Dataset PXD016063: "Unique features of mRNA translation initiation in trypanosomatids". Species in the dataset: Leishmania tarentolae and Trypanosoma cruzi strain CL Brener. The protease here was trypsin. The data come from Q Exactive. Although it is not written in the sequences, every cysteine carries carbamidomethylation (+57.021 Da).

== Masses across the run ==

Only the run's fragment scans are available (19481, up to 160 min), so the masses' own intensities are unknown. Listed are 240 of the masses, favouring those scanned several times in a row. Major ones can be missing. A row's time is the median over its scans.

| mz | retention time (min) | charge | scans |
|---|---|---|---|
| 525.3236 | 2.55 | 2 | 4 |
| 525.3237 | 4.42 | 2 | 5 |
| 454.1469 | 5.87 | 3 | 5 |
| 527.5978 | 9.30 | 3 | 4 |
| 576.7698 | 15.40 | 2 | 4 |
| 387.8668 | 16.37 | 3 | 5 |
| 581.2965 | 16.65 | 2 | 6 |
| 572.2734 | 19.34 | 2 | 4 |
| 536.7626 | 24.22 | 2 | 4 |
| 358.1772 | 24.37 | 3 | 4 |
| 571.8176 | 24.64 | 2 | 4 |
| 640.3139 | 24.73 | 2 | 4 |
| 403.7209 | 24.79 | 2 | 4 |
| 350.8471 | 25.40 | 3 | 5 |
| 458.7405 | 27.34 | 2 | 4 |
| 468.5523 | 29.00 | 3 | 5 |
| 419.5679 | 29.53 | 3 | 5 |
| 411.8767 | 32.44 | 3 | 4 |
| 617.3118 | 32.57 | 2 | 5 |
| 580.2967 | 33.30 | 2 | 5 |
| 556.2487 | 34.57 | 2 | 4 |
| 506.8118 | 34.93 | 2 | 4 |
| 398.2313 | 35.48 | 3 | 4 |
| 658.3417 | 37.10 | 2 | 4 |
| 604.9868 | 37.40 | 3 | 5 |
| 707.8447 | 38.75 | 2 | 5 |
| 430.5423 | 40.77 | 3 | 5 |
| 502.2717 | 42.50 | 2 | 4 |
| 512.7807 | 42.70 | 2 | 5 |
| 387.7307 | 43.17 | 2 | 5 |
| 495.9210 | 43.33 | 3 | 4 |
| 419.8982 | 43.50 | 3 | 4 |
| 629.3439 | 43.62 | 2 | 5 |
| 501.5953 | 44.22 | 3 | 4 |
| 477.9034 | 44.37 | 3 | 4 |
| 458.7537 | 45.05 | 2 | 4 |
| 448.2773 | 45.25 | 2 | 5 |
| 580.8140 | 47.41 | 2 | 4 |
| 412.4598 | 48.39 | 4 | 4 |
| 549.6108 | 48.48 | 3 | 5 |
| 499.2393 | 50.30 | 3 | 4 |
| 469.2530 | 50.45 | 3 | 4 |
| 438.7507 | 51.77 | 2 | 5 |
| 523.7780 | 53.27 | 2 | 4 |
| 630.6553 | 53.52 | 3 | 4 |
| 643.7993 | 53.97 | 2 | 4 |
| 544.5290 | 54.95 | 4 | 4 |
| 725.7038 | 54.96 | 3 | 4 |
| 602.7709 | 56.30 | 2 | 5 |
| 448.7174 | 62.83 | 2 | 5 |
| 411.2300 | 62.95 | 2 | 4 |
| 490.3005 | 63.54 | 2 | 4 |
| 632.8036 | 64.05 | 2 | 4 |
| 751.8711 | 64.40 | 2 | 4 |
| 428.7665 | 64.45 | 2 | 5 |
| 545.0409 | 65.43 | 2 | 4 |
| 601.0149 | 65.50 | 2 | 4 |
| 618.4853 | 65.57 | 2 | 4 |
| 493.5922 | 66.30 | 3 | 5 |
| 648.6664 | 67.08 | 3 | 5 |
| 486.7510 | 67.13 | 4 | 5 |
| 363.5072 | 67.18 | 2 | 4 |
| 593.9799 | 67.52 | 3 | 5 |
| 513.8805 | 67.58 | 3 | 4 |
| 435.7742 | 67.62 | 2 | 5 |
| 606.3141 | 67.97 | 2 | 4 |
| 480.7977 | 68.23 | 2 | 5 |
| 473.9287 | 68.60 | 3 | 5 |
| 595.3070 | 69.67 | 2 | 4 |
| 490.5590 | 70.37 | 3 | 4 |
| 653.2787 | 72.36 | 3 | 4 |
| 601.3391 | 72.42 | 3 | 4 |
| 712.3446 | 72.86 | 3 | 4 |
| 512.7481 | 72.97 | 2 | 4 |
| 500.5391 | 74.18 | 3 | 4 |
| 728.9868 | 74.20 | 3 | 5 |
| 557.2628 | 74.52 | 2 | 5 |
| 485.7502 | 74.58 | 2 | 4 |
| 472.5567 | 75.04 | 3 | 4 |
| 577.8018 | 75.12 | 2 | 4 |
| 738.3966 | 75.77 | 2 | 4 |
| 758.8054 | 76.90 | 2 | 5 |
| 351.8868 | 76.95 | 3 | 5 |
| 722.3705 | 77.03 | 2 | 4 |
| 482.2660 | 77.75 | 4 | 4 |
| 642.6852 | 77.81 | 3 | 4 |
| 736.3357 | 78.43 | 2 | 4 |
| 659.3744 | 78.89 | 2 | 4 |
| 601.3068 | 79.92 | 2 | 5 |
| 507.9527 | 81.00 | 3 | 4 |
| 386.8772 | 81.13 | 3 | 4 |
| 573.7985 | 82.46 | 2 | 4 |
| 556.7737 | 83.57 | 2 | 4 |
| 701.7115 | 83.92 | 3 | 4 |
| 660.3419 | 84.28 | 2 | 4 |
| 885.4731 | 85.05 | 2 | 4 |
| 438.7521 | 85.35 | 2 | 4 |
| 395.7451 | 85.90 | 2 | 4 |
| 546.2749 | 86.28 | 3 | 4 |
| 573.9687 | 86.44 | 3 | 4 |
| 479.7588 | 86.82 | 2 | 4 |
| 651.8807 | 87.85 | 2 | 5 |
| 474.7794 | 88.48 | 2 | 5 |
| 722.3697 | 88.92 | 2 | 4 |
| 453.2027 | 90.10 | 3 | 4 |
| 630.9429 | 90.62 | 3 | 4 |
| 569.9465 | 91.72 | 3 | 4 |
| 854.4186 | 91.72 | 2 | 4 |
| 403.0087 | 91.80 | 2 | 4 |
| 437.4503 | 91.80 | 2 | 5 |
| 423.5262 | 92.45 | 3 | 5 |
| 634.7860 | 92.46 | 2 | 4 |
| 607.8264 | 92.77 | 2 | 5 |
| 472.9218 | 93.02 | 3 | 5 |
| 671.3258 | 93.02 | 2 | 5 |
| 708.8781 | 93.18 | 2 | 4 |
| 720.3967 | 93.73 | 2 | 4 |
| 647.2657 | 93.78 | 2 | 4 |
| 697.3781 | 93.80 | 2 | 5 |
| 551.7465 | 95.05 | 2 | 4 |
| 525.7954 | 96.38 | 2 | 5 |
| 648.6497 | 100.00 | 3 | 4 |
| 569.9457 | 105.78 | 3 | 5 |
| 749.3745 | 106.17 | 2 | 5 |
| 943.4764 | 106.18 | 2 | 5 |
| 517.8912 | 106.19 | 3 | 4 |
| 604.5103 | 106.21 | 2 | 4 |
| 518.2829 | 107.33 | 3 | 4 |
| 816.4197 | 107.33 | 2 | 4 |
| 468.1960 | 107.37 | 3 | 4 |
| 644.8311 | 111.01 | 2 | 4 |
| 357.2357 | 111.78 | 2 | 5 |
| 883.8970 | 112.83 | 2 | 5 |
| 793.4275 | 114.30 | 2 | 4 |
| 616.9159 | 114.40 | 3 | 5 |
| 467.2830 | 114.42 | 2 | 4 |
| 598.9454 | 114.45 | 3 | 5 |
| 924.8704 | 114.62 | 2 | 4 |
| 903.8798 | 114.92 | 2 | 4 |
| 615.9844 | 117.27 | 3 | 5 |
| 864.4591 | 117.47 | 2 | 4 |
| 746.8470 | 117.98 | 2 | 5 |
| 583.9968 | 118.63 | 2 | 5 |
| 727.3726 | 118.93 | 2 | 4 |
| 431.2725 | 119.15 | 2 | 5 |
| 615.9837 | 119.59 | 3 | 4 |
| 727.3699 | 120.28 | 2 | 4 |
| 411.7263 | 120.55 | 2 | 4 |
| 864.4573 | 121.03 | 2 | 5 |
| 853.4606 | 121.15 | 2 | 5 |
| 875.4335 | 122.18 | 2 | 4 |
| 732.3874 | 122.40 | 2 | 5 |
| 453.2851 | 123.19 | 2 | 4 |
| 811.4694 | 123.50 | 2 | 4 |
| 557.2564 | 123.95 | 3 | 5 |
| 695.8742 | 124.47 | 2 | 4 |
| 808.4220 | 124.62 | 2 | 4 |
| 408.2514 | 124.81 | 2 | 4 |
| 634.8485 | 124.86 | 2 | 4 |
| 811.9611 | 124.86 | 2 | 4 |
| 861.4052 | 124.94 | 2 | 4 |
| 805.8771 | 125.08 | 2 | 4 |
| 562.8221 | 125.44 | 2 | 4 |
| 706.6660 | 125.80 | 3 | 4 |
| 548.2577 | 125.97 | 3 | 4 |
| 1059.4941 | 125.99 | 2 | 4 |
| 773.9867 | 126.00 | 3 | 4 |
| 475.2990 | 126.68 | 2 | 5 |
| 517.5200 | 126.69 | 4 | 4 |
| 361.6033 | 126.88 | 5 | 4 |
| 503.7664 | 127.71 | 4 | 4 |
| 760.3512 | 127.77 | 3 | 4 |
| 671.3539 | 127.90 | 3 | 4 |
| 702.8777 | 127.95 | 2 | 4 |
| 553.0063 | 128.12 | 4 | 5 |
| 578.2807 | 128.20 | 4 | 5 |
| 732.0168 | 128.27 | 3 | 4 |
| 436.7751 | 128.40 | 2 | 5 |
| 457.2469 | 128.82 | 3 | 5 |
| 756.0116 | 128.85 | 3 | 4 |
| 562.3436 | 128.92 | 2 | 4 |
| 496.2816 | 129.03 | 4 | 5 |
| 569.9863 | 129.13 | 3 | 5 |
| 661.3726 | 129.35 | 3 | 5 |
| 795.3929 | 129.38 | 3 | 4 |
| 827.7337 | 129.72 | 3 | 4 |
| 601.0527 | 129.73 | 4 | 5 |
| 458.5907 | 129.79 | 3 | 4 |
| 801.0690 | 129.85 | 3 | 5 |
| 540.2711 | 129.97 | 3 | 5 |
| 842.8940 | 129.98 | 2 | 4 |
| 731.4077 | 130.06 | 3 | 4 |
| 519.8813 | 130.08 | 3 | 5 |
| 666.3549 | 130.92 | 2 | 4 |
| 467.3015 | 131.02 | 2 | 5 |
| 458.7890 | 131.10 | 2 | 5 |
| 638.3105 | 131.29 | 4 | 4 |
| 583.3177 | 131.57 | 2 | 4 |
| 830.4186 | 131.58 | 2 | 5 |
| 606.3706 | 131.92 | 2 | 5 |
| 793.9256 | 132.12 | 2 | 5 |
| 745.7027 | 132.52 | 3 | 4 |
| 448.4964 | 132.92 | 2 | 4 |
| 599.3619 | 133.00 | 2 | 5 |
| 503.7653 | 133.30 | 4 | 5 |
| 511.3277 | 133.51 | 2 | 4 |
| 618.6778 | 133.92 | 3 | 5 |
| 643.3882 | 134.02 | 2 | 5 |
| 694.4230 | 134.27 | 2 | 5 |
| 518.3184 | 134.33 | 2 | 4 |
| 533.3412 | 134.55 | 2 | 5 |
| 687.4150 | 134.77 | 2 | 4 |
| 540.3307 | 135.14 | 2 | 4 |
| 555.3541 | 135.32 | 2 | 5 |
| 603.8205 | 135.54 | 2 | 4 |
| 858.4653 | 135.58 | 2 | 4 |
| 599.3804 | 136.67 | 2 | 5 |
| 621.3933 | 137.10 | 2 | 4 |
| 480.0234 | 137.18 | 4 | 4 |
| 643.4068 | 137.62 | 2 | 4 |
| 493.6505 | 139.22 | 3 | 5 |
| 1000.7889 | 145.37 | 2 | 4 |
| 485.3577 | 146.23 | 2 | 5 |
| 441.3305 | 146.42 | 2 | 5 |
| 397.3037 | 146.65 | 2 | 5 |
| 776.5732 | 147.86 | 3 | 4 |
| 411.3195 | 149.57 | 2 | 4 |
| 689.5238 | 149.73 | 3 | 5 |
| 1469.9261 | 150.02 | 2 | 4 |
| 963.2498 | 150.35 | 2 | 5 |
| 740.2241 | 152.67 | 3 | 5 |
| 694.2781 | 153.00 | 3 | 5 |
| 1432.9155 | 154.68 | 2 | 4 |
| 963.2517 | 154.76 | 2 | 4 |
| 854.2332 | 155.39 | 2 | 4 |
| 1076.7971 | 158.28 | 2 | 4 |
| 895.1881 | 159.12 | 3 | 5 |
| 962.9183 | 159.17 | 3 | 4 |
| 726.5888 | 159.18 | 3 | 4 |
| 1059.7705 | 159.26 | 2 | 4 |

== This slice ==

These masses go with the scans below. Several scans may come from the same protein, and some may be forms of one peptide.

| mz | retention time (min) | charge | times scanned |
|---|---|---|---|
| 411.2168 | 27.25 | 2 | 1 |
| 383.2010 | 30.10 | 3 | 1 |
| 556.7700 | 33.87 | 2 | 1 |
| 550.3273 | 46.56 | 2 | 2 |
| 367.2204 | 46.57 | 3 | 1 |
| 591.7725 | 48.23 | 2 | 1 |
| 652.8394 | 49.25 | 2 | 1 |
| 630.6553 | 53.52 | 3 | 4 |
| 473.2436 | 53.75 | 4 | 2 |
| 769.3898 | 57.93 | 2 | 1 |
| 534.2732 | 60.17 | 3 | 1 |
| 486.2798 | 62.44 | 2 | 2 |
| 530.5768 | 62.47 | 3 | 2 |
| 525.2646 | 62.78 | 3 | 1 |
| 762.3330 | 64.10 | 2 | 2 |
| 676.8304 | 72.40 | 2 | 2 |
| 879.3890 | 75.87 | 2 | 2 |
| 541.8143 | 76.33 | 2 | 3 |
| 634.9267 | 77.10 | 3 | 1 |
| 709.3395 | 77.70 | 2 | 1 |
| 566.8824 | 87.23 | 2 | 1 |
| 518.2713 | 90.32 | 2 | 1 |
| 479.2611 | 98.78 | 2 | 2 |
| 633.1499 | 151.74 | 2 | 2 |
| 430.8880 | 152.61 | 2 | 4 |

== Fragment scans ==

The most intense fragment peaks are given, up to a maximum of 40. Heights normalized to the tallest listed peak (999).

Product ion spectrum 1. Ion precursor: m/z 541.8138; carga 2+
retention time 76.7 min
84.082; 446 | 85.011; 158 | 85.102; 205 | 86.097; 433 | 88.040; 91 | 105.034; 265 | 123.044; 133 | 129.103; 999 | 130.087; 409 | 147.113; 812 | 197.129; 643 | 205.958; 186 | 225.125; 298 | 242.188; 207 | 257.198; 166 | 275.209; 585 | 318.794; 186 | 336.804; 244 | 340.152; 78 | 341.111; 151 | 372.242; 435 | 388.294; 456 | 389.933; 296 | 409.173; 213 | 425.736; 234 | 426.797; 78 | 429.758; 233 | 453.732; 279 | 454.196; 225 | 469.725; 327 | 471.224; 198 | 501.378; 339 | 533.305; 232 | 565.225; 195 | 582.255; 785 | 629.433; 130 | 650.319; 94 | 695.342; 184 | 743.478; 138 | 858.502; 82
Ranking:
1) [Gln->pyro-Glu]-QLDNQILKK [0.99]
Protein: Eukaryotic translation initiation factor 3 subunit a (ECC02_001621, A0A7J6YG29, Trypanosoma cruzi)
Peaks accounted for:
m/z 129.103: y1-H2O
m/z 147.113: y1
m/z 582.255: b5
m/z 197.129: a2
m/z 275.209: y2
m/z 388.294: y3
m/z 84.082: imm. K-NH3
m/z 372.242: y6++
m/z 86.097: imm. L/I
m/z 130.087: y1-NH3
m/z 501.378: y4
m/z 225.125: b2
m/z 429.758: y7++
m/z 533.305: precursor-NH3++
m/z 454.196: b4
m/z 242.188: int(LK)
m/z 471.224: int(LDNQ)
m/z 565.225: b5-NH3
m/z 695.342: b6
m/z 257.198: y2-H2O
m/z 743.478: y6
m/z 629.433: y5
m/z 88.040: imm. D
m/z 858.502: y7
m/z 340.152: b3

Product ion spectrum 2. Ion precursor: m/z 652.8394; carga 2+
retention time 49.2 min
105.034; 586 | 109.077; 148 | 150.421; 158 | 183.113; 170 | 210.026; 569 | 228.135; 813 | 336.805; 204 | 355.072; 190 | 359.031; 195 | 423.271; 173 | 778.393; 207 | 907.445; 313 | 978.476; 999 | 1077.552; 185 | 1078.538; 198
Ranking:
1) GAVVAETSEASGVK [0.90]
Protein: Uncharacterized protein (Tc00.1047053505555.30, Q4CVW1, Trypanosoma cruzi)
Peaks accounted for:
m/z 978.476: y10
m/z 228.135: b3
m/z 907.445: y9
m/z 778.393: y8
m/z 1077.552: y11

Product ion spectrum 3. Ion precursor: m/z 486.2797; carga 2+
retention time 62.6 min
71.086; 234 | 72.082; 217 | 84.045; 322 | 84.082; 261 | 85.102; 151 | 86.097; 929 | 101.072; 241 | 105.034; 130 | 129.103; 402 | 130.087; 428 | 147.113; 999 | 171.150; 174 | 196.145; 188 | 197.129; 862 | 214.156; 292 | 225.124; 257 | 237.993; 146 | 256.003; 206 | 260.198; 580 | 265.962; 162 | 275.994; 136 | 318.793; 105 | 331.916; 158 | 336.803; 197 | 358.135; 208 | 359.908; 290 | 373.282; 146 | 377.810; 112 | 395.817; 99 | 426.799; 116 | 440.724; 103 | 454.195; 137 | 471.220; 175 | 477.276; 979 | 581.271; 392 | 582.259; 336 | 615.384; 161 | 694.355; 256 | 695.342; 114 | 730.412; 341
Ranking:
1) QLDNQILK [0.99]
Protein: Eukaryotic translation initiation factor 3 subunit a (ECC02_001621, A0A7J6YG29, Trypanosoma cruzi)
Peaks accounted for:
m/z 147.113: y1
m/z 477.276: precursor-H2O++
m/z 86.097: imm. L/I
m/z 260.198: y2
m/z 130.087: y1-NH3
m/z 129.103: y1-H2O
m/z 581.271: b5-H2O
m/z 730.412: y6
m/z 582.259: b5-NH3
m/z 84.045: imm. Q-NH3
m/z 214.156: a2
m/z 84.082: imm. K-NH3
m/z 225.124: b2-NH3
m/z 694.355: b6-H2O
m/z 101.072: a1
m/z 358.135: int(DNQ)
m/z 471.220: b4
m/z 615.384: y5
m/z 373.282: y3
m/z 454.195: b4-NH3
m/z 695.342: b6-NH3

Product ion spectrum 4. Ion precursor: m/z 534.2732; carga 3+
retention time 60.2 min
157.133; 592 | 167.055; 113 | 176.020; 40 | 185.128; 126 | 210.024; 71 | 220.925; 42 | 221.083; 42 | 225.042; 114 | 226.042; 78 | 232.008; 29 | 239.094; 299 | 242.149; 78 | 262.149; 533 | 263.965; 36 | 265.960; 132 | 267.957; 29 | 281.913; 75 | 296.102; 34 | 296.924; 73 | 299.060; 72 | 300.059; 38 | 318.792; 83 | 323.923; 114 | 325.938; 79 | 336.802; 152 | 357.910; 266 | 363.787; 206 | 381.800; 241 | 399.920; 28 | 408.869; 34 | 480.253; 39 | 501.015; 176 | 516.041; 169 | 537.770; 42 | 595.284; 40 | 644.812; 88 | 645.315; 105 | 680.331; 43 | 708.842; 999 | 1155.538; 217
Ranking:
1) AIGAVDDVNRVNDSR [0.99]
Protein: 60S ribosomal protein L4, putative (Tc00.1047053504121.30, Q4CQW2, Trypanosoma cruzi)
Peaks accounted for:
m/z 708.842: y13++
m/z 157.133: a2
m/z 262.149: y2
m/z 185.128: b2
m/z 645.315: y11++ M+1
m/z 644.812: y11++
m/z 242.149: b3
m/z 680.331: y12++
m/z 537.770: y9++
m/z 595.284: y10++
m/z 480.253: y8++

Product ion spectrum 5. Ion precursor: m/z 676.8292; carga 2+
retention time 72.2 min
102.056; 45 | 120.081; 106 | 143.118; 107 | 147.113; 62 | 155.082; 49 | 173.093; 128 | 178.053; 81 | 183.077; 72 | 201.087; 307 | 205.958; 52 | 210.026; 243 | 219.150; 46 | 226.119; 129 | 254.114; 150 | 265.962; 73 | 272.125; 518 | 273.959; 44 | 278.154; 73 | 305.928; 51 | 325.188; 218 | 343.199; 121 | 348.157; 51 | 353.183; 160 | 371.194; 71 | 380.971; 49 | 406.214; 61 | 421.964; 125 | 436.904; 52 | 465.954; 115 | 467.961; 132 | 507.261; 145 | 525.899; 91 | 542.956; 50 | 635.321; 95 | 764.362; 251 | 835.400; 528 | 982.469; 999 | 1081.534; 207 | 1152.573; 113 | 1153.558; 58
Ranking:
1) EAAVFAEQTQMK [0.99]
Protein: Eukaryotic translation initiation factor 3 subunit a (ECC02_001621, A0A7J6YG29, Trypanosoma cruzi)
Peaks accounted for:
m/z 982.469: y8
m/z 835.400: y7
m/z 272.125: b3
m/z 201.087: b2
m/z 764.362: y6
m/z 1081.534: y9
m/z 353.183: b4-H2O
m/z 254.114: b3-H2O
m/z 507.261: y4
m/z 173.093: a2
m/z 343.199: a4
m/z 1152.573: y10
m/z 120.081: imm. F
m/z 635.321: y5
m/z 278.154: y2
m/z 183.077: b2-H2O
m/z 371.194: b4
m/z 147.113: y1
m/z 406.214: y3
m/z 348.157: int(FAE)
m/z 102.056: a1

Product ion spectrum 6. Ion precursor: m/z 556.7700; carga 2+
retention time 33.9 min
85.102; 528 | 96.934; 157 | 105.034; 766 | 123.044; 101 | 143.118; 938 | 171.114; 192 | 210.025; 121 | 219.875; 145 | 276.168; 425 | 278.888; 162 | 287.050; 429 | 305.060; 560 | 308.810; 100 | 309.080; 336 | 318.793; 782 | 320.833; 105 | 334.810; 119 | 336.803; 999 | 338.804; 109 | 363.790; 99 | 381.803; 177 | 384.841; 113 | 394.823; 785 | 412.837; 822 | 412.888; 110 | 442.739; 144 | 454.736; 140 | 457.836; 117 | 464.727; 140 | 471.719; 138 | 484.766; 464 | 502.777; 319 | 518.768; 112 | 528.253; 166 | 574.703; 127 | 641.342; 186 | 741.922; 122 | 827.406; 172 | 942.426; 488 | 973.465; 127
Ranking:
1) AVDADLHDTR [0.99]
Protein: Uncharacterized protein (Tc00.1047053505555.30, Q4CVW1, Trypanosoma cruzi)
Peaks accounted for:
m/z 143.118: a2
m/z 942.426: y8
m/z 276.168: y2
m/z 171.114: b2
m/z 641.342: y5
m/z 827.406: y7
m/z 528.253: y4
m/z 471.719: y8++

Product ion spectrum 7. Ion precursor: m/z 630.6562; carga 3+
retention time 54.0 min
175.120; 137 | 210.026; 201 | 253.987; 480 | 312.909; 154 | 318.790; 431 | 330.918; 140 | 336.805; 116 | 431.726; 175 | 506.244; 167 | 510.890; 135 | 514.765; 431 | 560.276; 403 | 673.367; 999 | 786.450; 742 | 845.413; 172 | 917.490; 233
Ranking:
1) TSKRDEQQMLLQQER [0.90]
Protein: Eukaryotic translation initiation factor 3 subunit a (ECC02_001621, A0A7J6YG29, Trypanosoma cruzi)
Peaks accounted for:
m/z 673.367: y5
m/z 786.450: y6
m/z 514.765: y8-NH3++
m/z 560.276: y4
m/z 917.490: y7
m/z 845.413: b7
m/z 175.120: y1

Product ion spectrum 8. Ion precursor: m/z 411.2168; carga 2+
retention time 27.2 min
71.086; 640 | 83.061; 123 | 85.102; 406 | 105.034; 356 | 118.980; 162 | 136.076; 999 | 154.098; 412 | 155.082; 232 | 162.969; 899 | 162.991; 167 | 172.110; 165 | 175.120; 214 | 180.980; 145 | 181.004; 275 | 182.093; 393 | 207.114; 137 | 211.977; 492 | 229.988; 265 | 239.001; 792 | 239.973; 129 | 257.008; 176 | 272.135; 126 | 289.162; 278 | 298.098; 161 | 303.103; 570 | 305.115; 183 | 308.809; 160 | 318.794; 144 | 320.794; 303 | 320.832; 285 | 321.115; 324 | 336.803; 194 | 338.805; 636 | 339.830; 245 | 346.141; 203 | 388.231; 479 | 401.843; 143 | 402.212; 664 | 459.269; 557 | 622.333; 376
Ranking:
1) QAYAVNR [0.99]
Protein: 60S ribosomal protein L4, putative (Tc00.1047053504121.30, Q4CQW2, Trypanosoma cruzi)
Peaks accounted for:
m/z 136.076: imm. Y
m/z 402.212: precursor-H2O++
m/z 459.269: y4
m/z 388.231: y3
m/z 182.093: b2-H2O
m/z 622.333: y5
m/z 289.162: y2
m/z 175.120: y1
m/z 346.141: b3-NH3
m/z 172.110: a2
m/z 272.135: y2-NH3

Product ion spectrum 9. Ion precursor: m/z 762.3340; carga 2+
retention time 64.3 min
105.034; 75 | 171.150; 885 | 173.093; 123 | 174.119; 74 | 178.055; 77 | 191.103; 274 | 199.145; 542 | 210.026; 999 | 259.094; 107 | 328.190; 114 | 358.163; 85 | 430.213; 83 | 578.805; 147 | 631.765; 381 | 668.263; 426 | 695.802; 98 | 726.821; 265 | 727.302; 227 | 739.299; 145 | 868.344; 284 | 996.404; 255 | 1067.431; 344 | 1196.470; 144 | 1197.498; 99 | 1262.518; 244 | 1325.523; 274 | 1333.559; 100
Ranking: not identified

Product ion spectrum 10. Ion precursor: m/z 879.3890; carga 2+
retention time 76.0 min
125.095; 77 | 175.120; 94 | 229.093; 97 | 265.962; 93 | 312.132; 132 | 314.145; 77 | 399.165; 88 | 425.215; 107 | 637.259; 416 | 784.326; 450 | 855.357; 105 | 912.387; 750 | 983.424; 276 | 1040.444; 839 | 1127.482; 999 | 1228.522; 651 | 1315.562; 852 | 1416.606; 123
Ranking:
1) IGGGGTSTSGAGAFGNMCR [0.99]
Protein: 60S ribosomal protein L4, putative (Tc00.1047053504121.30, Q4CQW2, Trypanosoma cruzi)
Peaks accounted for:
m/z 1127.482: y11
m/z 1315.562: y13
m/z 1040.444: y10
m/z 912.387: y8
m/z 1228.522: y12
m/z 784.326: y6
m/z 637.259: y5
m/z 983.424: y9
m/z 1416.606: y14
m/z 425.215: b6-H2O
m/z 855.357: y7
m/z 229.093: int(GGGG)
m/z 175.120: y1

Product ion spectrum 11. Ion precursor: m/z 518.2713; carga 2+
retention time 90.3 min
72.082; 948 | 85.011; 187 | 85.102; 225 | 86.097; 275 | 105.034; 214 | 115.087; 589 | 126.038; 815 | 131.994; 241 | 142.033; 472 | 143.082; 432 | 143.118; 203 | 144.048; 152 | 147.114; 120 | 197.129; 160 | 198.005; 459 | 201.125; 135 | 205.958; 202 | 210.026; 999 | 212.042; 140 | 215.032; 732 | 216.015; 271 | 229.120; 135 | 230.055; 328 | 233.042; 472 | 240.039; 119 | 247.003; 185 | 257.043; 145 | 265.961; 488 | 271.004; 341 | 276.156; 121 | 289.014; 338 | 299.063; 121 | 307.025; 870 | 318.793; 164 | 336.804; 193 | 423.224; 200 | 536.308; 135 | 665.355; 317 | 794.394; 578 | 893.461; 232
Ranking:
1) AAVEELFEK [0.99]
Protein: Uncharacterized protein (Tc00.1047053505555.30, Q4CVW1, Trypanosoma cruzi)
Peaks accounted for:
m/z 72.082: imm. V
m/z 115.087: a2
m/z 794.394: y6
m/z 143.082: b2
m/z 665.355: y5
m/z 86.097: imm. L/I
m/z 893.461: y7
m/z 423.224: y3
m/z 536.308: y4
m/z 276.156: y2
m/z 147.114: y1

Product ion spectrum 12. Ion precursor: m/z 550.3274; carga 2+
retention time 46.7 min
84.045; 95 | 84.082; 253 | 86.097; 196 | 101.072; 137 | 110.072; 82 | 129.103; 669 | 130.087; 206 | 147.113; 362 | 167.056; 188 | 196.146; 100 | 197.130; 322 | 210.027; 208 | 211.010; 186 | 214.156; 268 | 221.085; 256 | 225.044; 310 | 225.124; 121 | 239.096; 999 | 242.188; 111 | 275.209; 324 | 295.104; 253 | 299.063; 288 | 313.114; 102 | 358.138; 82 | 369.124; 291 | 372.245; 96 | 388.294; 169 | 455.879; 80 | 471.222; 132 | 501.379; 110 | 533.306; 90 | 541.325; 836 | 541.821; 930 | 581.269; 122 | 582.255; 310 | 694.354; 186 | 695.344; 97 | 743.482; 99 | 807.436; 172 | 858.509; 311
Compared with scan 1, the neutral mass is about 17.03 Da heavier. Recurring here: scan 1's y1, y2, y3, y4, y6, y6++ and y7. Shifted by that mass: that scan's b4 to 471.222.
Ranking:
1) QLDNQILKK [0.99]
Protein: Eukaryotic translation initiation factor 3 subunit a (ECC02_001621, A0A7J6YG29, Trypanosoma cruzi)
Peaks accounted for:
m/z 541.821: precursor-NH3++
m/z 541.325: precursor-H2O++
m/z 129.103: y1-H2O
m/z 147.113: y1
m/z 275.209: y2
m/z 858.509: y7
m/z 582.255: b5-NH3
m/z 214.156: a2
m/z 84.082: imm. K-NH3
m/z 130.087: y1-NH3
m/z 86.097: imm. L/I
m/z 694.354: b6-H2O
m/z 807.436: b7-H2O
m/z 388.294: y3
m/z 101.072: a1
m/z 471.222: b4
m/z 581.269: b5-H2O
m/z 225.124: b2-NH3
m/z 242.188: int(LK)
m/z 501.379: y4
m/z 743.482: y6
m/z 695.344: b6-NH3
m/z 372.245: y6++
m/z 84.045: imm. Q-NH3
m/z 358.138: int(DNQ)

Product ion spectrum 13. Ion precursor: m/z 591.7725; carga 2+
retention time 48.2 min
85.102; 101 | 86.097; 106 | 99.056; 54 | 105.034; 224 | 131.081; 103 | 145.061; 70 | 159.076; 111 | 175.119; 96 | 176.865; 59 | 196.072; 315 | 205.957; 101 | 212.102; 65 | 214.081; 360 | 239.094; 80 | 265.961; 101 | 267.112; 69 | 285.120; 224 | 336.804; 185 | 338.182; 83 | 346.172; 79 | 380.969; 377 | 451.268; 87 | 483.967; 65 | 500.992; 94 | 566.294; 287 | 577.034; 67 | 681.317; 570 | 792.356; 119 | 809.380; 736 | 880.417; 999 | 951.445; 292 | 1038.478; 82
Ranking:
1) GSSAAQDDLYR [0.99]
Protein: Uncharacterized protein (Tc00.1047053505555.30, Q4CVW1, Trypanosoma cruzi)
Peaks accounted for:
m/z 880.417: y7
m/z 809.380: y6
m/z 681.317: y5
m/z 214.081: b3-H2O
m/z 951.445: y8
m/z 566.294: y4
m/z 285.120: b4-H2O
m/z 792.356: y6-NH3
m/z 159.076: int(SA)
m/z 86.097: imm. L/I
m/z 131.081: int(SA-CO)
m/z 175.119: y1
m/z 451.268: y3
m/z 338.182: y2
m/z 1038.478: y9
m/z 145.061: b2

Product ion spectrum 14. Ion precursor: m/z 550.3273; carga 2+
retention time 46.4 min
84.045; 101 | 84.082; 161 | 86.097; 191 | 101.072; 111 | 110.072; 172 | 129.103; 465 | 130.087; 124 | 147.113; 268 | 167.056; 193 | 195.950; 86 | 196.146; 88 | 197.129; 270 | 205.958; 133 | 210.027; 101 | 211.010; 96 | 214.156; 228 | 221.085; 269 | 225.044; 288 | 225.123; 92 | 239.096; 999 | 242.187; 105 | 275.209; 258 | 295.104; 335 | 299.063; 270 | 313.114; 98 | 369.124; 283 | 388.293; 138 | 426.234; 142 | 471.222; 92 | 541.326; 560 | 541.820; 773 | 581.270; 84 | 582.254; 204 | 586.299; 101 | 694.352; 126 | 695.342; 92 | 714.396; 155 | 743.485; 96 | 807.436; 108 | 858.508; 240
Same precursor as scan 12 and at about the same time. Recurring here: that scan's b4, y1, y2, y3, y6 and y7.
Ranking:
1) QLDNQILKK [0.99]
Protein: Eukaryotic translation initiation factor 3 subunit a (ECC02_001621, A0A7J6YG29, Trypanosoma cruzi)
Peaks accounted for:
m/z 541.820: precursor-NH3++
m/z 541.326: precursor-H2O++
m/z 129.103: y1-H2O
m/z 147.113: y1
m/z 275.209: y2
m/z 858.508: y7
m/z 214.156: a2
m/z 582.254: b5-NH3
m/z 86.097: imm. L/I
m/z 84.082: imm. K-NH3
m/z 388.293: y3
m/z 694.352: b6-H2O
m/z 130.087: y1-NH3
m/z 101.072: a1
m/z 807.436: b7-H2O
m/z 242.187: int(LK)
m/z 84.045: imm. Q-NH3
m/z 743.485: y6
m/z 695.342: b6-NH3
m/z 471.222: b4
m/z 225.123: b2-NH3
m/z 581.270: b5-H2O

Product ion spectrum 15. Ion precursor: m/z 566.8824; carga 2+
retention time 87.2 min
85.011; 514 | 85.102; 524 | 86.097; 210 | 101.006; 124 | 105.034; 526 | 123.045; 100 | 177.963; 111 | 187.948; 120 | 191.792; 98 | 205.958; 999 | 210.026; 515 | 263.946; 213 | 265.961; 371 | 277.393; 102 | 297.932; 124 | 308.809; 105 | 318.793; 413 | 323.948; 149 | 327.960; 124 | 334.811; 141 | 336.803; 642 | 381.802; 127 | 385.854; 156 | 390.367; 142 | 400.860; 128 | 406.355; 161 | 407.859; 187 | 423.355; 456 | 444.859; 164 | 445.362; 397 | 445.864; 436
Ranking: no confident match

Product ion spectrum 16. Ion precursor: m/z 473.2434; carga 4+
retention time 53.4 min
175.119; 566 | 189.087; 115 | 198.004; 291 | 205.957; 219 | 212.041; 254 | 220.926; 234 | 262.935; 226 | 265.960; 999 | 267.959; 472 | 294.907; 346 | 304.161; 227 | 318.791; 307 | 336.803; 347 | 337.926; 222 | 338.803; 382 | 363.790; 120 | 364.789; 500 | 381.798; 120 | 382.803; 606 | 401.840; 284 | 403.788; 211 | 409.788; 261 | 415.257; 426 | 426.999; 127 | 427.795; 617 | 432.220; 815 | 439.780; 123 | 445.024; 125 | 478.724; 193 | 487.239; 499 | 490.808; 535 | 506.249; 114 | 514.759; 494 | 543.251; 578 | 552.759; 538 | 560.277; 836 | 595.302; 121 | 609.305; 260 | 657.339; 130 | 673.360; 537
Same neutral mass as scan 7, at another charge. Shared peaks include scan 7's y1, y4 and y5.
Ranking:
1) TSKRDEQQMLLQQER [0.99]
Protein: Eukaryotic translation initiation factor 3 subunit a (ECC02_001621, A0A7J6YG29, Trypanosoma cruzi)
Peaks accounted for:
m/z 560.277: y4
m/z 432.220: y3
m/z 543.251: y4-NH3
m/z 175.119: y1
m/z 552.759: b9++
m/z 673.360: y5
m/z 487.239: b8++
m/z 514.759: y8-NH3++
m/z 609.305: b10++
m/z 304.161: y2
m/z 478.724: b8-NH3++
m/z 189.087: b2

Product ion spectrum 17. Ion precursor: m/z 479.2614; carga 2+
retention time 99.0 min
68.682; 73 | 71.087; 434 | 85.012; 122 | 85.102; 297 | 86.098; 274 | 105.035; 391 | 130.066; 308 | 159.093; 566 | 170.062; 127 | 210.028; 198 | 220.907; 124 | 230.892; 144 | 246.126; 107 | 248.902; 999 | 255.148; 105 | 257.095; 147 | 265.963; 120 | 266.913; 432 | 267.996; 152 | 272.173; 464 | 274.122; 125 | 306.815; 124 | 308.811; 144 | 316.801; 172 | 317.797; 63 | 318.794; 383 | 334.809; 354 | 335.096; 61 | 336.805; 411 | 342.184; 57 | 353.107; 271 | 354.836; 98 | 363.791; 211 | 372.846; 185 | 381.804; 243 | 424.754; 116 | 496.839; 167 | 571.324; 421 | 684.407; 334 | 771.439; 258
Ranking:
1) WSIGLEPR [0.99]
Protein: Uncharacterized protein (Tc00.1047053505555.30, Q4CVW1, Trypanosoma cruzi)
Peaks accounted for:
m/z 159.093: imm. W
m/z 272.173: y2
m/z 571.324: y5
m/z 684.407: y6
m/z 86.098: imm. L/I
m/z 771.439: y7
m/z 274.122: b2
m/z 246.126: a2
m/z 255.148: y2-NH3

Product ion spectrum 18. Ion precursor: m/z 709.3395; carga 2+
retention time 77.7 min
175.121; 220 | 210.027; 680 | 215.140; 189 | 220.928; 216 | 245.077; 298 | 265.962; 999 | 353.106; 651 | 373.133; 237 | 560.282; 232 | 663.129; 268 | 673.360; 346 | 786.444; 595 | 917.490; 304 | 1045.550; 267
Relative to scan 16, this peptide measures about 472.28 Da lighter. Recurring here: scan 16's y1, y4 and y5.
Ranking:
1) DEQQMLLQQER [0.99]
Protein: Eukaryotic translation initiation factor 3 subunit a (ECC02_001621, A0A7J6YG29, Trypanosoma cruzi)
Peaks accounted for:
m/z 786.444: y6
m/z 673.360: y5
m/z 917.490: y7
m/z 245.077: b2
m/z 1045.550: y8
m/z 373.133: b3
m/z 560.282: y4
m/z 175.121: y1

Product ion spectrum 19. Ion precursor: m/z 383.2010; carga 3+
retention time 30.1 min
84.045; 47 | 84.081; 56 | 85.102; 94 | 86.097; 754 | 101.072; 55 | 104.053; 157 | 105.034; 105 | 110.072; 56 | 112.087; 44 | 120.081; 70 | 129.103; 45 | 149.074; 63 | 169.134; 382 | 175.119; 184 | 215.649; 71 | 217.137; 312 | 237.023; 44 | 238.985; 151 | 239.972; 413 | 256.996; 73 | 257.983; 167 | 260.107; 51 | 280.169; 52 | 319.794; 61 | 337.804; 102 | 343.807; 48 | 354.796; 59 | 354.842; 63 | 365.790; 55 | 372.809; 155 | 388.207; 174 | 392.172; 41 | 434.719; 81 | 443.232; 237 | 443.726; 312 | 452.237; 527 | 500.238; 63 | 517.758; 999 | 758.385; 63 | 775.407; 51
Ranking:
1) IMQSEEVRR [0.99]
Protein: 60S ribosomal protein L4, putative (Tc00.1047053504121.30, Q4CQW2, Trypanosoma cruzi)
Peaks accounted for:
m/z 517.758: y8++
m/z 86.097: imm. L/I
m/z 452.237: y7++
m/z 443.726: y7-NH3++
m/z 217.137: a2
m/z 443.232: y7-H2O++
m/z 175.119: y1
m/z 388.207: y6++
m/z 104.053: imm. M
m/z 215.649: y3++
m/z 758.385: y6-NH3
m/z 101.072: imm. Q
m/z 280.169: y4++
m/z 775.407: y6
m/z 260.107: int(MQ)
m/z 84.045: imm. E-H2O
m/z 112.087: imm. R-NH3

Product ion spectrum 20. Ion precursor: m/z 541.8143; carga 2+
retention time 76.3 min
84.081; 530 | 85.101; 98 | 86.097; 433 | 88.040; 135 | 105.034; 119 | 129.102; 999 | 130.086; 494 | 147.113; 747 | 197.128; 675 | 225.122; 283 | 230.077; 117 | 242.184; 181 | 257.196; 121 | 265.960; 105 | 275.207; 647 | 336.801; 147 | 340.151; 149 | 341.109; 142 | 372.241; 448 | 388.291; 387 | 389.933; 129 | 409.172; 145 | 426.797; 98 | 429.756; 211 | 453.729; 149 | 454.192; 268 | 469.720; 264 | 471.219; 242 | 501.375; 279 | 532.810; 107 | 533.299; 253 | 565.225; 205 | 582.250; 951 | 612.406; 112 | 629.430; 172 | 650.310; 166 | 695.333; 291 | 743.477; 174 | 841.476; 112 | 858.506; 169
The same precursor as scan 1 and at about the same time. Recurring here: that scan's y2, y3, y4, y5, y6, y6++, y7 and y7++.
Ranking:
1) [Gln->pyro-Glu]-QLDNQILKK [0.99]
Protein: Eukaryotic translation initiation factor 3 subunit a (ECC02_001621, A0A7J6YG29, Trypanosoma cruzi)
Peaks accounted for:
m/z 129.102: y1-H2O
m/z 582.250: b5
m/z 147.113: y1
m/z 197.128: a2
m/z 275.207: y2
m/z 84.081: imm. K-NH3
m/z 130.086: y1-NH3
m/z 372.241: y6++
m/z 86.097: imm. L/I
m/z 388.291: y3
m/z 695.333: b6
m/z 225.122: b2
m/z 501.375: y4
m/z 454.192: b4
m/z 533.299: precursor-NH3++
m/z 471.219: int(LDNQ)
m/z 429.756: y7++
m/z 565.225: b5-NH3
m/z 242.184: int(LK)
m/z 743.477: y6
m/z 629.430: y5
m/z 858.506: y7
m/z 340.151: b3
m/z 88.040: imm. D
m/z 257.196: y2-H2O
m/z 230.077: int(DN)
m/z 841.476: y7-NH3
m/z 612.406: y5-NH3
m/z 532.810: precursor-H2O++

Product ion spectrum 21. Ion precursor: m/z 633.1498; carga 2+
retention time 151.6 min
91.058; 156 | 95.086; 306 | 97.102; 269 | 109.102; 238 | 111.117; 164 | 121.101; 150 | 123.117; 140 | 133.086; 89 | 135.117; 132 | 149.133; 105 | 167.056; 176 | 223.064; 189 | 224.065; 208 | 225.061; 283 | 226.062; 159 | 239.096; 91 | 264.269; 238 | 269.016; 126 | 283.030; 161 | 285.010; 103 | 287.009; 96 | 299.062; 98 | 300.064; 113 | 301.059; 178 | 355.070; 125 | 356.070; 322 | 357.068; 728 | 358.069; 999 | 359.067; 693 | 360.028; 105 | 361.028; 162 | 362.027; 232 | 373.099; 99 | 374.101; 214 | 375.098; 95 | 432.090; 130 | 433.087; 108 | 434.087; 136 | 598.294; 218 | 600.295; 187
Ranking: unidentified

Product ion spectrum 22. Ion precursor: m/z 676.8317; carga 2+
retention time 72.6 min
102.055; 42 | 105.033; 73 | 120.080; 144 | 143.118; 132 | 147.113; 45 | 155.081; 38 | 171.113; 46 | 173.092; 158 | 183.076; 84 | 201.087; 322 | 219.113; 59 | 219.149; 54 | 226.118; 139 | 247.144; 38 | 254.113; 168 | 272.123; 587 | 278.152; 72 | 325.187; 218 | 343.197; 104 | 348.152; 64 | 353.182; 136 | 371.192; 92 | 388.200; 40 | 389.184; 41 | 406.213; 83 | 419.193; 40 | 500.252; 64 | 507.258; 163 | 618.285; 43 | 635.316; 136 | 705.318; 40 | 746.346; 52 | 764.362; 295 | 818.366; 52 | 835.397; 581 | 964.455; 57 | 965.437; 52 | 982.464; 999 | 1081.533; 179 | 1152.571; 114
The same precursor as scan 5 and at about the same time. The peaks in common include scan 5's y3, y4, y5, y6, y7, y8, y9 and y10.
Ranking:
1) EAAVFAEQTQMK [0.99]
Protein: Eukaryotic translation initiation factor 3 subunit a (ECC02_001621, A0A7J6YG29, Trypanosoma cruzi)
Peaks accounted for:
m/z 982.464: y8
m/z 272.123: b3
m/z 835.397: y7
m/z 201.087: b2
m/z 764.362: y6
m/z 1081.533: y9
m/z 254.113: b3-H2O
m/z 507.258: y4
m/z 173.092: a2
m/z 120.080: imm. F
m/z 353.182: b4-H2O
m/z 635.316: y5
m/z 143.118: int(AV-CO)
m/z 1152.571: y10
m/z 343.197: a4
m/z 371.192: b4
m/z 183.076: b2-H2O
m/z 406.213: y3
m/z 278.152: y2
m/z 500.252: b5-H2O
m/z 348.152: int(FAE)
m/z 219.113: int(FA)
m/z 964.455: y8-H2O
m/z 219.149: int(VF-CO)
m/z 965.437: y8-NH3
m/z 746.346: y6-H2O
m/z 818.366: y7-NH3
m/z 171.113: int(AV)
m/z 147.113: y1
m/z 618.285: y5-NH3
m/z 102.055: a1
m/z 389.184: y3-NH3
m/z 388.200: y3-H2O
m/z 247.144: int(VF)

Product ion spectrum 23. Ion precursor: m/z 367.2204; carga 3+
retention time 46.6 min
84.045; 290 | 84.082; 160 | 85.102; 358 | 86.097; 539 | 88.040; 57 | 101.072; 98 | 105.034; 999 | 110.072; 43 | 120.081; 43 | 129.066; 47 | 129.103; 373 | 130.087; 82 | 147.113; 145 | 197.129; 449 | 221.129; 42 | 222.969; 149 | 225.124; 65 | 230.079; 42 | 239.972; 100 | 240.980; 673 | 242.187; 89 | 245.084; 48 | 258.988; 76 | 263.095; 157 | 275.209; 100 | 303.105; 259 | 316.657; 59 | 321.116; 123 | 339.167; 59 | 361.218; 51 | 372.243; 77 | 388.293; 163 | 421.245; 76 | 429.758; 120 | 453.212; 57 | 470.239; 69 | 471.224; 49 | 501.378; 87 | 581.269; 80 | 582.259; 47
The same neutral mass as scan 14, in a different charge state and at about the same time. Shared peaks include scan 14's b4, y1, y2 and y3.
Ranking:
1) QLDNQILKK [0.99]
Protein: Eukaryotic translation initiation factor 3 subunit a (ECC02_001621, A0A7J6YG29, Trypanosoma cruzi)
Peaks accounted for:
m/z 86.097: imm. L/I
m/z 129.103: y1-H2O
m/z 84.045: imm. Q-NH3
m/z 388.293: y3
m/z 84.082: imm. K-NH3
m/z 147.113: y1
m/z 429.758: y7++
m/z 275.209: y2
m/z 101.072: a1
m/z 501.378: y4
m/z 130.087: y1-NH3
m/z 581.269: b5-H2O
m/z 372.243: y6++
m/z 421.245: y7-NH3++
m/z 225.124: b2-NH3
m/z 339.167: b3-H2O
m/z 453.212: b4-H2O
m/z 88.040: imm. D
m/z 361.218: precursor-H2O+++
m/z 471.224: b4
m/z 582.259: b5-NH3

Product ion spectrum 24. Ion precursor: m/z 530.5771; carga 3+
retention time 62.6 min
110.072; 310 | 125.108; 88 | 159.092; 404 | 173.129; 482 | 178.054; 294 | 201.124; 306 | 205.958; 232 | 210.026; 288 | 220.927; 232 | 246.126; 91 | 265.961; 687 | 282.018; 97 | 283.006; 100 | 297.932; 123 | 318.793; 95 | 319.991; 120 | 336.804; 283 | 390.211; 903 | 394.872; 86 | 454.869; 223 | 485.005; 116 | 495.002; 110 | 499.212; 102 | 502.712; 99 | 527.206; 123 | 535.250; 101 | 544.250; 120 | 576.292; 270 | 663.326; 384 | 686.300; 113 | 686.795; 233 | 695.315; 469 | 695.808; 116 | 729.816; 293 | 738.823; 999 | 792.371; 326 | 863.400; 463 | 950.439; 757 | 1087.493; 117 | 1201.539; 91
Ranking:
1) LSGMNHSAESWGTGR [0.99]
Protein: 60S ribosomal protein L4, putative (Tc00.1047053504121.30, Q4CQW2, Trypanosoma cruzi)
Peaks accounted for:
m/z 738.823: y14++
m/z 390.211: y4
m/z 950.439: y9
m/z 173.129: a2
m/z 695.315: y13++
m/z 863.400: y8
m/z 159.092: imm. W
m/z 663.326: y6
m/z 792.371: y7
m/z 110.072: imm. H
m/z 201.124: b2
m/z 729.816: y14-H2O++
m/z 576.292: y5
m/z 686.795: y13-NH3++
m/z 544.250: y10++
m/z 1087.493: y10
m/z 686.300: y13-H2O++
m/z 499.212: b10-NH3++
m/z 535.250: y10-H2O++
m/z 1201.539: y11

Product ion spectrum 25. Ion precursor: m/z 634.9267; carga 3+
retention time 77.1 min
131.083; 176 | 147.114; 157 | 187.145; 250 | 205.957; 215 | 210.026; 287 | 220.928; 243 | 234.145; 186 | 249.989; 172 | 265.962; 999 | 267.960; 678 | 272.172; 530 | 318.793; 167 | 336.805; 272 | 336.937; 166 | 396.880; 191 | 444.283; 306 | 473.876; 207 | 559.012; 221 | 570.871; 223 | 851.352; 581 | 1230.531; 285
Ranking: unassigned

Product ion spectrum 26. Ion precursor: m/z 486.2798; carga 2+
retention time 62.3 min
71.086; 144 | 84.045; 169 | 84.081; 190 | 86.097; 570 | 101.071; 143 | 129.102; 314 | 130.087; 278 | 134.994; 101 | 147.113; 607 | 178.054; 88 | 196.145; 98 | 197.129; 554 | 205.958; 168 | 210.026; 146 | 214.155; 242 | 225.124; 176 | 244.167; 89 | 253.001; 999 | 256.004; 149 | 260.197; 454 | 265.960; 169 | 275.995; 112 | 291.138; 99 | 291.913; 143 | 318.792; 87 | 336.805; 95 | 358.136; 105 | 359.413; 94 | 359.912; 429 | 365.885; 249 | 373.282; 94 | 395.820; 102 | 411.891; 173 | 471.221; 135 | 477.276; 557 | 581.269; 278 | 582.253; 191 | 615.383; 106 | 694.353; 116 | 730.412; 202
Same precursor as scan 3 and at about the same time. The peaks in common include scan 3's b4, y1, y2, y3, y5 and y6.
Ranking:
1) QLDNQILK [0.99]
Protein: Eukaryotic translation initiation factor 3 subunit a (ECC02_001621, A0A7J6YG29, Trypanosoma cruzi)
Peaks accounted for:
m/z 147.113: y1
m/z 86.097: imm. L/I
m/z 477.276: precursor-H2O++
m/z 260.197: y2
m/z 129.102: y1-H2O
m/z 130.087: y1-NH3
m/z 581.269: b5-H2O
m/z 214.155: a2
m/z 730.412: y6
m/z 582.253: b5-NH3
m/z 84.081: imm. K-NH3
m/z 225.124: b2-NH3
m/z 84.045: imm. Q-NH3
m/z 101.071: a1
m/z 471.221: b4
m/z 694.353: b6-H2O
m/z 615.383: y5
m/z 358.136: int(DNQ)
m/z 373.282: y3

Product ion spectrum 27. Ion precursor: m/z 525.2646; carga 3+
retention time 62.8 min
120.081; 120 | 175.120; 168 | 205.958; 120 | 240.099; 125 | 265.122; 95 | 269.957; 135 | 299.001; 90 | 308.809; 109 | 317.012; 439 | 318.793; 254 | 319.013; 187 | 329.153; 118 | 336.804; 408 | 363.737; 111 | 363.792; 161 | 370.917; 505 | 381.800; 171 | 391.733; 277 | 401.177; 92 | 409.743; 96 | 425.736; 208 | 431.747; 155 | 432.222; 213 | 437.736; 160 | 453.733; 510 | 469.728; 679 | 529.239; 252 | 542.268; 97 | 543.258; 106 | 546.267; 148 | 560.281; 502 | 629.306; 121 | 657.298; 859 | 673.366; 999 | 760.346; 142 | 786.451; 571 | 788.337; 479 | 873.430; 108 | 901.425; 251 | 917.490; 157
Against scan 18, the neutral mass is about 156.11 Da heavier. Shared peaks include scan 18's y1, y4, y5, y6 and y7. Shifted by that mass: scan 18's b2 to 401.177 (b3 here), b3 to 529.239 (b4 here).
Ranking:
1) RDEQQMLLQQER [0.99]
Protein: Eukaryotic translation initiation factor 3 subunit a (ECC02_001621, A0A7J6YG29, Trypanosoma cruzi)
Peaks accounted for:
m/z 673.366: y5
m/z 657.298: b5
m/z 786.451: y6
m/z 560.281: y4
m/z 788.337: b6
m/z 529.239: b4
m/z 901.425: b7
m/z 432.222: y3
m/z 175.120: y1
m/z 917.490: y7
m/z 760.346: a6
m/z 629.306: a5
m/z 329.153: b5++
m/z 873.430: a7
m/z 543.258: y4-NH3
m/z 542.268: y4-H2O
m/z 265.122: b4++
m/z 401.177: b3

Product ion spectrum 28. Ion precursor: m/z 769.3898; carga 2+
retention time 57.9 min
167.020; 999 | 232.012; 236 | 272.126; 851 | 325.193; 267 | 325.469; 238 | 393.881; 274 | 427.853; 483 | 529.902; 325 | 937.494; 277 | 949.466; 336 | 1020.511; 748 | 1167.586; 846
Relative to scan 22, the neutral mass is about 185.12 Da heavier. Recurring here: scan 22's b3. Moved by the same mass: scan 22's y6 to 949.466 (y8 here), y7 to 1020.511 (y9 here), y8 to 1167.586 (y10 here).
Ranking:
1) EAAVFAEQTQMKGK [0.90]
Protein: Eukaryotic translation initiation factor 3 subunit a (ECC02_001621, A0A7J6YG29, Trypanosoma cruzi)
Peaks accounted for:
m/z 272.126: b3
m/z 1167.586: y10
m/z 1020.511: y9
m/z 949.466: y8

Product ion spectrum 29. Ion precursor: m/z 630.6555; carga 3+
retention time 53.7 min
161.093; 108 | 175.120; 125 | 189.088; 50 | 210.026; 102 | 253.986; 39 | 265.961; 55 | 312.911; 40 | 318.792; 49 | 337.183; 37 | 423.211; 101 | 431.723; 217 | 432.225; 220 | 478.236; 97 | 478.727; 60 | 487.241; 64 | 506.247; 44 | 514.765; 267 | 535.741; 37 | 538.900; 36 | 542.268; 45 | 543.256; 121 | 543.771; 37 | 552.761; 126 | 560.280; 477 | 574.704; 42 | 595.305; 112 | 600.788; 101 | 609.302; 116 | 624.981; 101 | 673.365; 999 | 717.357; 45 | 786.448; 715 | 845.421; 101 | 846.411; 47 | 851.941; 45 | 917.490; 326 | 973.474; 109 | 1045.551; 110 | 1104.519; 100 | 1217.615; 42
Same neutral mass as scan 16, in a different charge state and at about the same time. Shared peaks include that scan's b2, b8++, b9++, b10++, y1, y3, y4 and y5.
Ranking:
1) TSKRDEQQMLLQQER [0.99]
Protein: Eukaryotic translation initiation factor 3 subunit a (ECC02_001621, A0A7J6YG29, Trypanosoma cruzi)
Peaks accounted for:
m/z 673.365: y5
m/z 786.448: y6
m/z 560.280: y4
m/z 917.490: y7
m/z 514.765: y8-NH3++
m/z 432.225: y3
m/z 552.761: b9++
m/z 175.120: y1
m/z 543.256: y4-NH3
m/z 609.302: b10++
m/z 1045.551: y8
m/z 973.474: b8
m/z 161.093: a2
m/z 600.788: b10-NH3++
m/z 423.211: b7++
m/z 624.981: precursor-NH3+++
m/z 845.421: b7
m/z 1104.519: b9
m/z 478.236: b8-H2O++
m/z 487.241: b8++
m/z 478.727: b8-NH3++
m/z 189.088: b2
m/z 717.357: b6
m/z 542.268: y4-H2O
m/z 337.183: y5++

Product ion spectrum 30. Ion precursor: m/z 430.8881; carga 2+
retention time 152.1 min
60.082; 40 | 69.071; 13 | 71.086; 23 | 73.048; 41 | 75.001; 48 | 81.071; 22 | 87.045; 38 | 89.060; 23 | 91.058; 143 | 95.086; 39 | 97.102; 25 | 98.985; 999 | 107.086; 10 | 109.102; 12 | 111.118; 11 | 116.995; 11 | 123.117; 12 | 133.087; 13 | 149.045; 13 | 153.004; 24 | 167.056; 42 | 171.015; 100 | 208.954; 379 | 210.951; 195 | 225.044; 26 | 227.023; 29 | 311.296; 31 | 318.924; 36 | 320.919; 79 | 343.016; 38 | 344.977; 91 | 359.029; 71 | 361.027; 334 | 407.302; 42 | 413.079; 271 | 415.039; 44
Ranking: no peptide assigned

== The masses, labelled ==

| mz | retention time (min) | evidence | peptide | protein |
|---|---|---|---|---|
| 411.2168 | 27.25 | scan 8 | QAYAVNR | 60S ribosomal protein L4, putative (Q4CQW2) |
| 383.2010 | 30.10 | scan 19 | IMQSEEVRR | 60S ribosomal protein L4, putative (Q4CQW2) |
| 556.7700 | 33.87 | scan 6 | AVDADLHDTR | Uncharacterized protein (Q4CVW1) |
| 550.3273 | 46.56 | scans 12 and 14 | QLDNQILKK | Eukaryotic translation initiation factor 3 subunit a (A0A7J6YG29) |
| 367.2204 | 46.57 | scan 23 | QLDNQILKK | Eukaryotic translation initiation factor 3 subunit a (A0A7J6YG29) |
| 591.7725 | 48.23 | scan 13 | GSSAAQDDLYR | Uncharacterized protein (Q4CVW1) |
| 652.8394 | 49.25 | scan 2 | GAVVAETSEASGVK | Uncharacterized protein (Q4CVW1) |
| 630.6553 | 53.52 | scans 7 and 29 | TSKRDEQQMLLQQER | Eukaryotic translation initiation factor 3 subunit a (A0A7J6YG29) |
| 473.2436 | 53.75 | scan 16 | TSKRDEQQMLLQQER | Eukaryotic translation initiation factor 3 subunit a (A0A7J6YG29) |
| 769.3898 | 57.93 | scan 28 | EAAVFAEQTQMKGK | Eukaryotic translation initiation factor 3 subunit a (A0A7J6YG29) |
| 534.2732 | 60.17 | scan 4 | AIGAVDDVNRVNDSR | 60S ribosomal protein L4, putative (Q4CQW2) |
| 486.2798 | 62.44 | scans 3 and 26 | QLDNQILK | Eukaryotic translation initiation factor 3 subunit a (A0A7J6YG29) |
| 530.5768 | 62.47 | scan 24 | LSGMNHSAESWGTGR | 60S ribosomal protein L4, putative (Q4CQW2) |
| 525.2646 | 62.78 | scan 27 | RDEQQMLLQQER | Eukaryotic translation initiation factor 3 subunit a (A0A7J6YG29) |
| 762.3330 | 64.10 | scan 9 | unknown | - |
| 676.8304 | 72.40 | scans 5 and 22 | EAAVFAEQTQMK | Eukaryotic translation initiation factor 3 subunit a (A0A7J6YG29) |
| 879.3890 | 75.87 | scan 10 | IGGGGTSTSGAGAFGNMCR | 60S ribosomal protein L4, putative (Q4CQW2) |
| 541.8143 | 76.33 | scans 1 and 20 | [Gln->pyro-Glu]-QLDNQILKK | Eukaryotic translation initiation factor 3 subunit a (A0A7J6YG29) |
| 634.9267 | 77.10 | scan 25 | unknown | - |
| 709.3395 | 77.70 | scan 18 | DEQQMLLQQER | Eukaryotic translation initiation factor 3 subunit a (A0A7J6YG29) |
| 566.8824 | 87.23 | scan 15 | unknown | - |
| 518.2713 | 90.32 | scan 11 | AAVEELFEK | Uncharacterized protein (Q4CVW1) |
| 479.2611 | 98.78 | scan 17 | WSIGLEPR | Uncharacterized protein (Q4CVW1) |
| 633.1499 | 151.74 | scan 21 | unknown | - |
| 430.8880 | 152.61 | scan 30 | unknown | - |

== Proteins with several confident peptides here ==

- Scans 1, 3, 5, 7, 12, 14, 16, 18, 20, 22, 23, 26, 27, 28 and 29: 7 peptides of Eukaryotic translation initiation factor 3 subunit a (ECC02_001621, A0A7J6YG29, Trypanosoma cruzi). These scans cover residues 716-724 and 728-756 of its 762 residues.
- Scans 2, 6, 11, 13 and 17: 5 peptides of Uncharacterized protein (Tc00.1047053505555.30, Q4CVW1, Trypanosoma cruzi). These scans cover residues 46-53, 292-301, 358-368, 470-483 and 641-649 of its 677 residues.
- Scans 4, 8, 10, 19 and 24: 5 peptides of 60S ribosomal protein L4, putative (Tc00.1047053504121.30, Q4CQW2, Trypanosoma cruzi). These scans cover residues 49-70, 78-96, 172-186 and 290-298 of its 374 residues.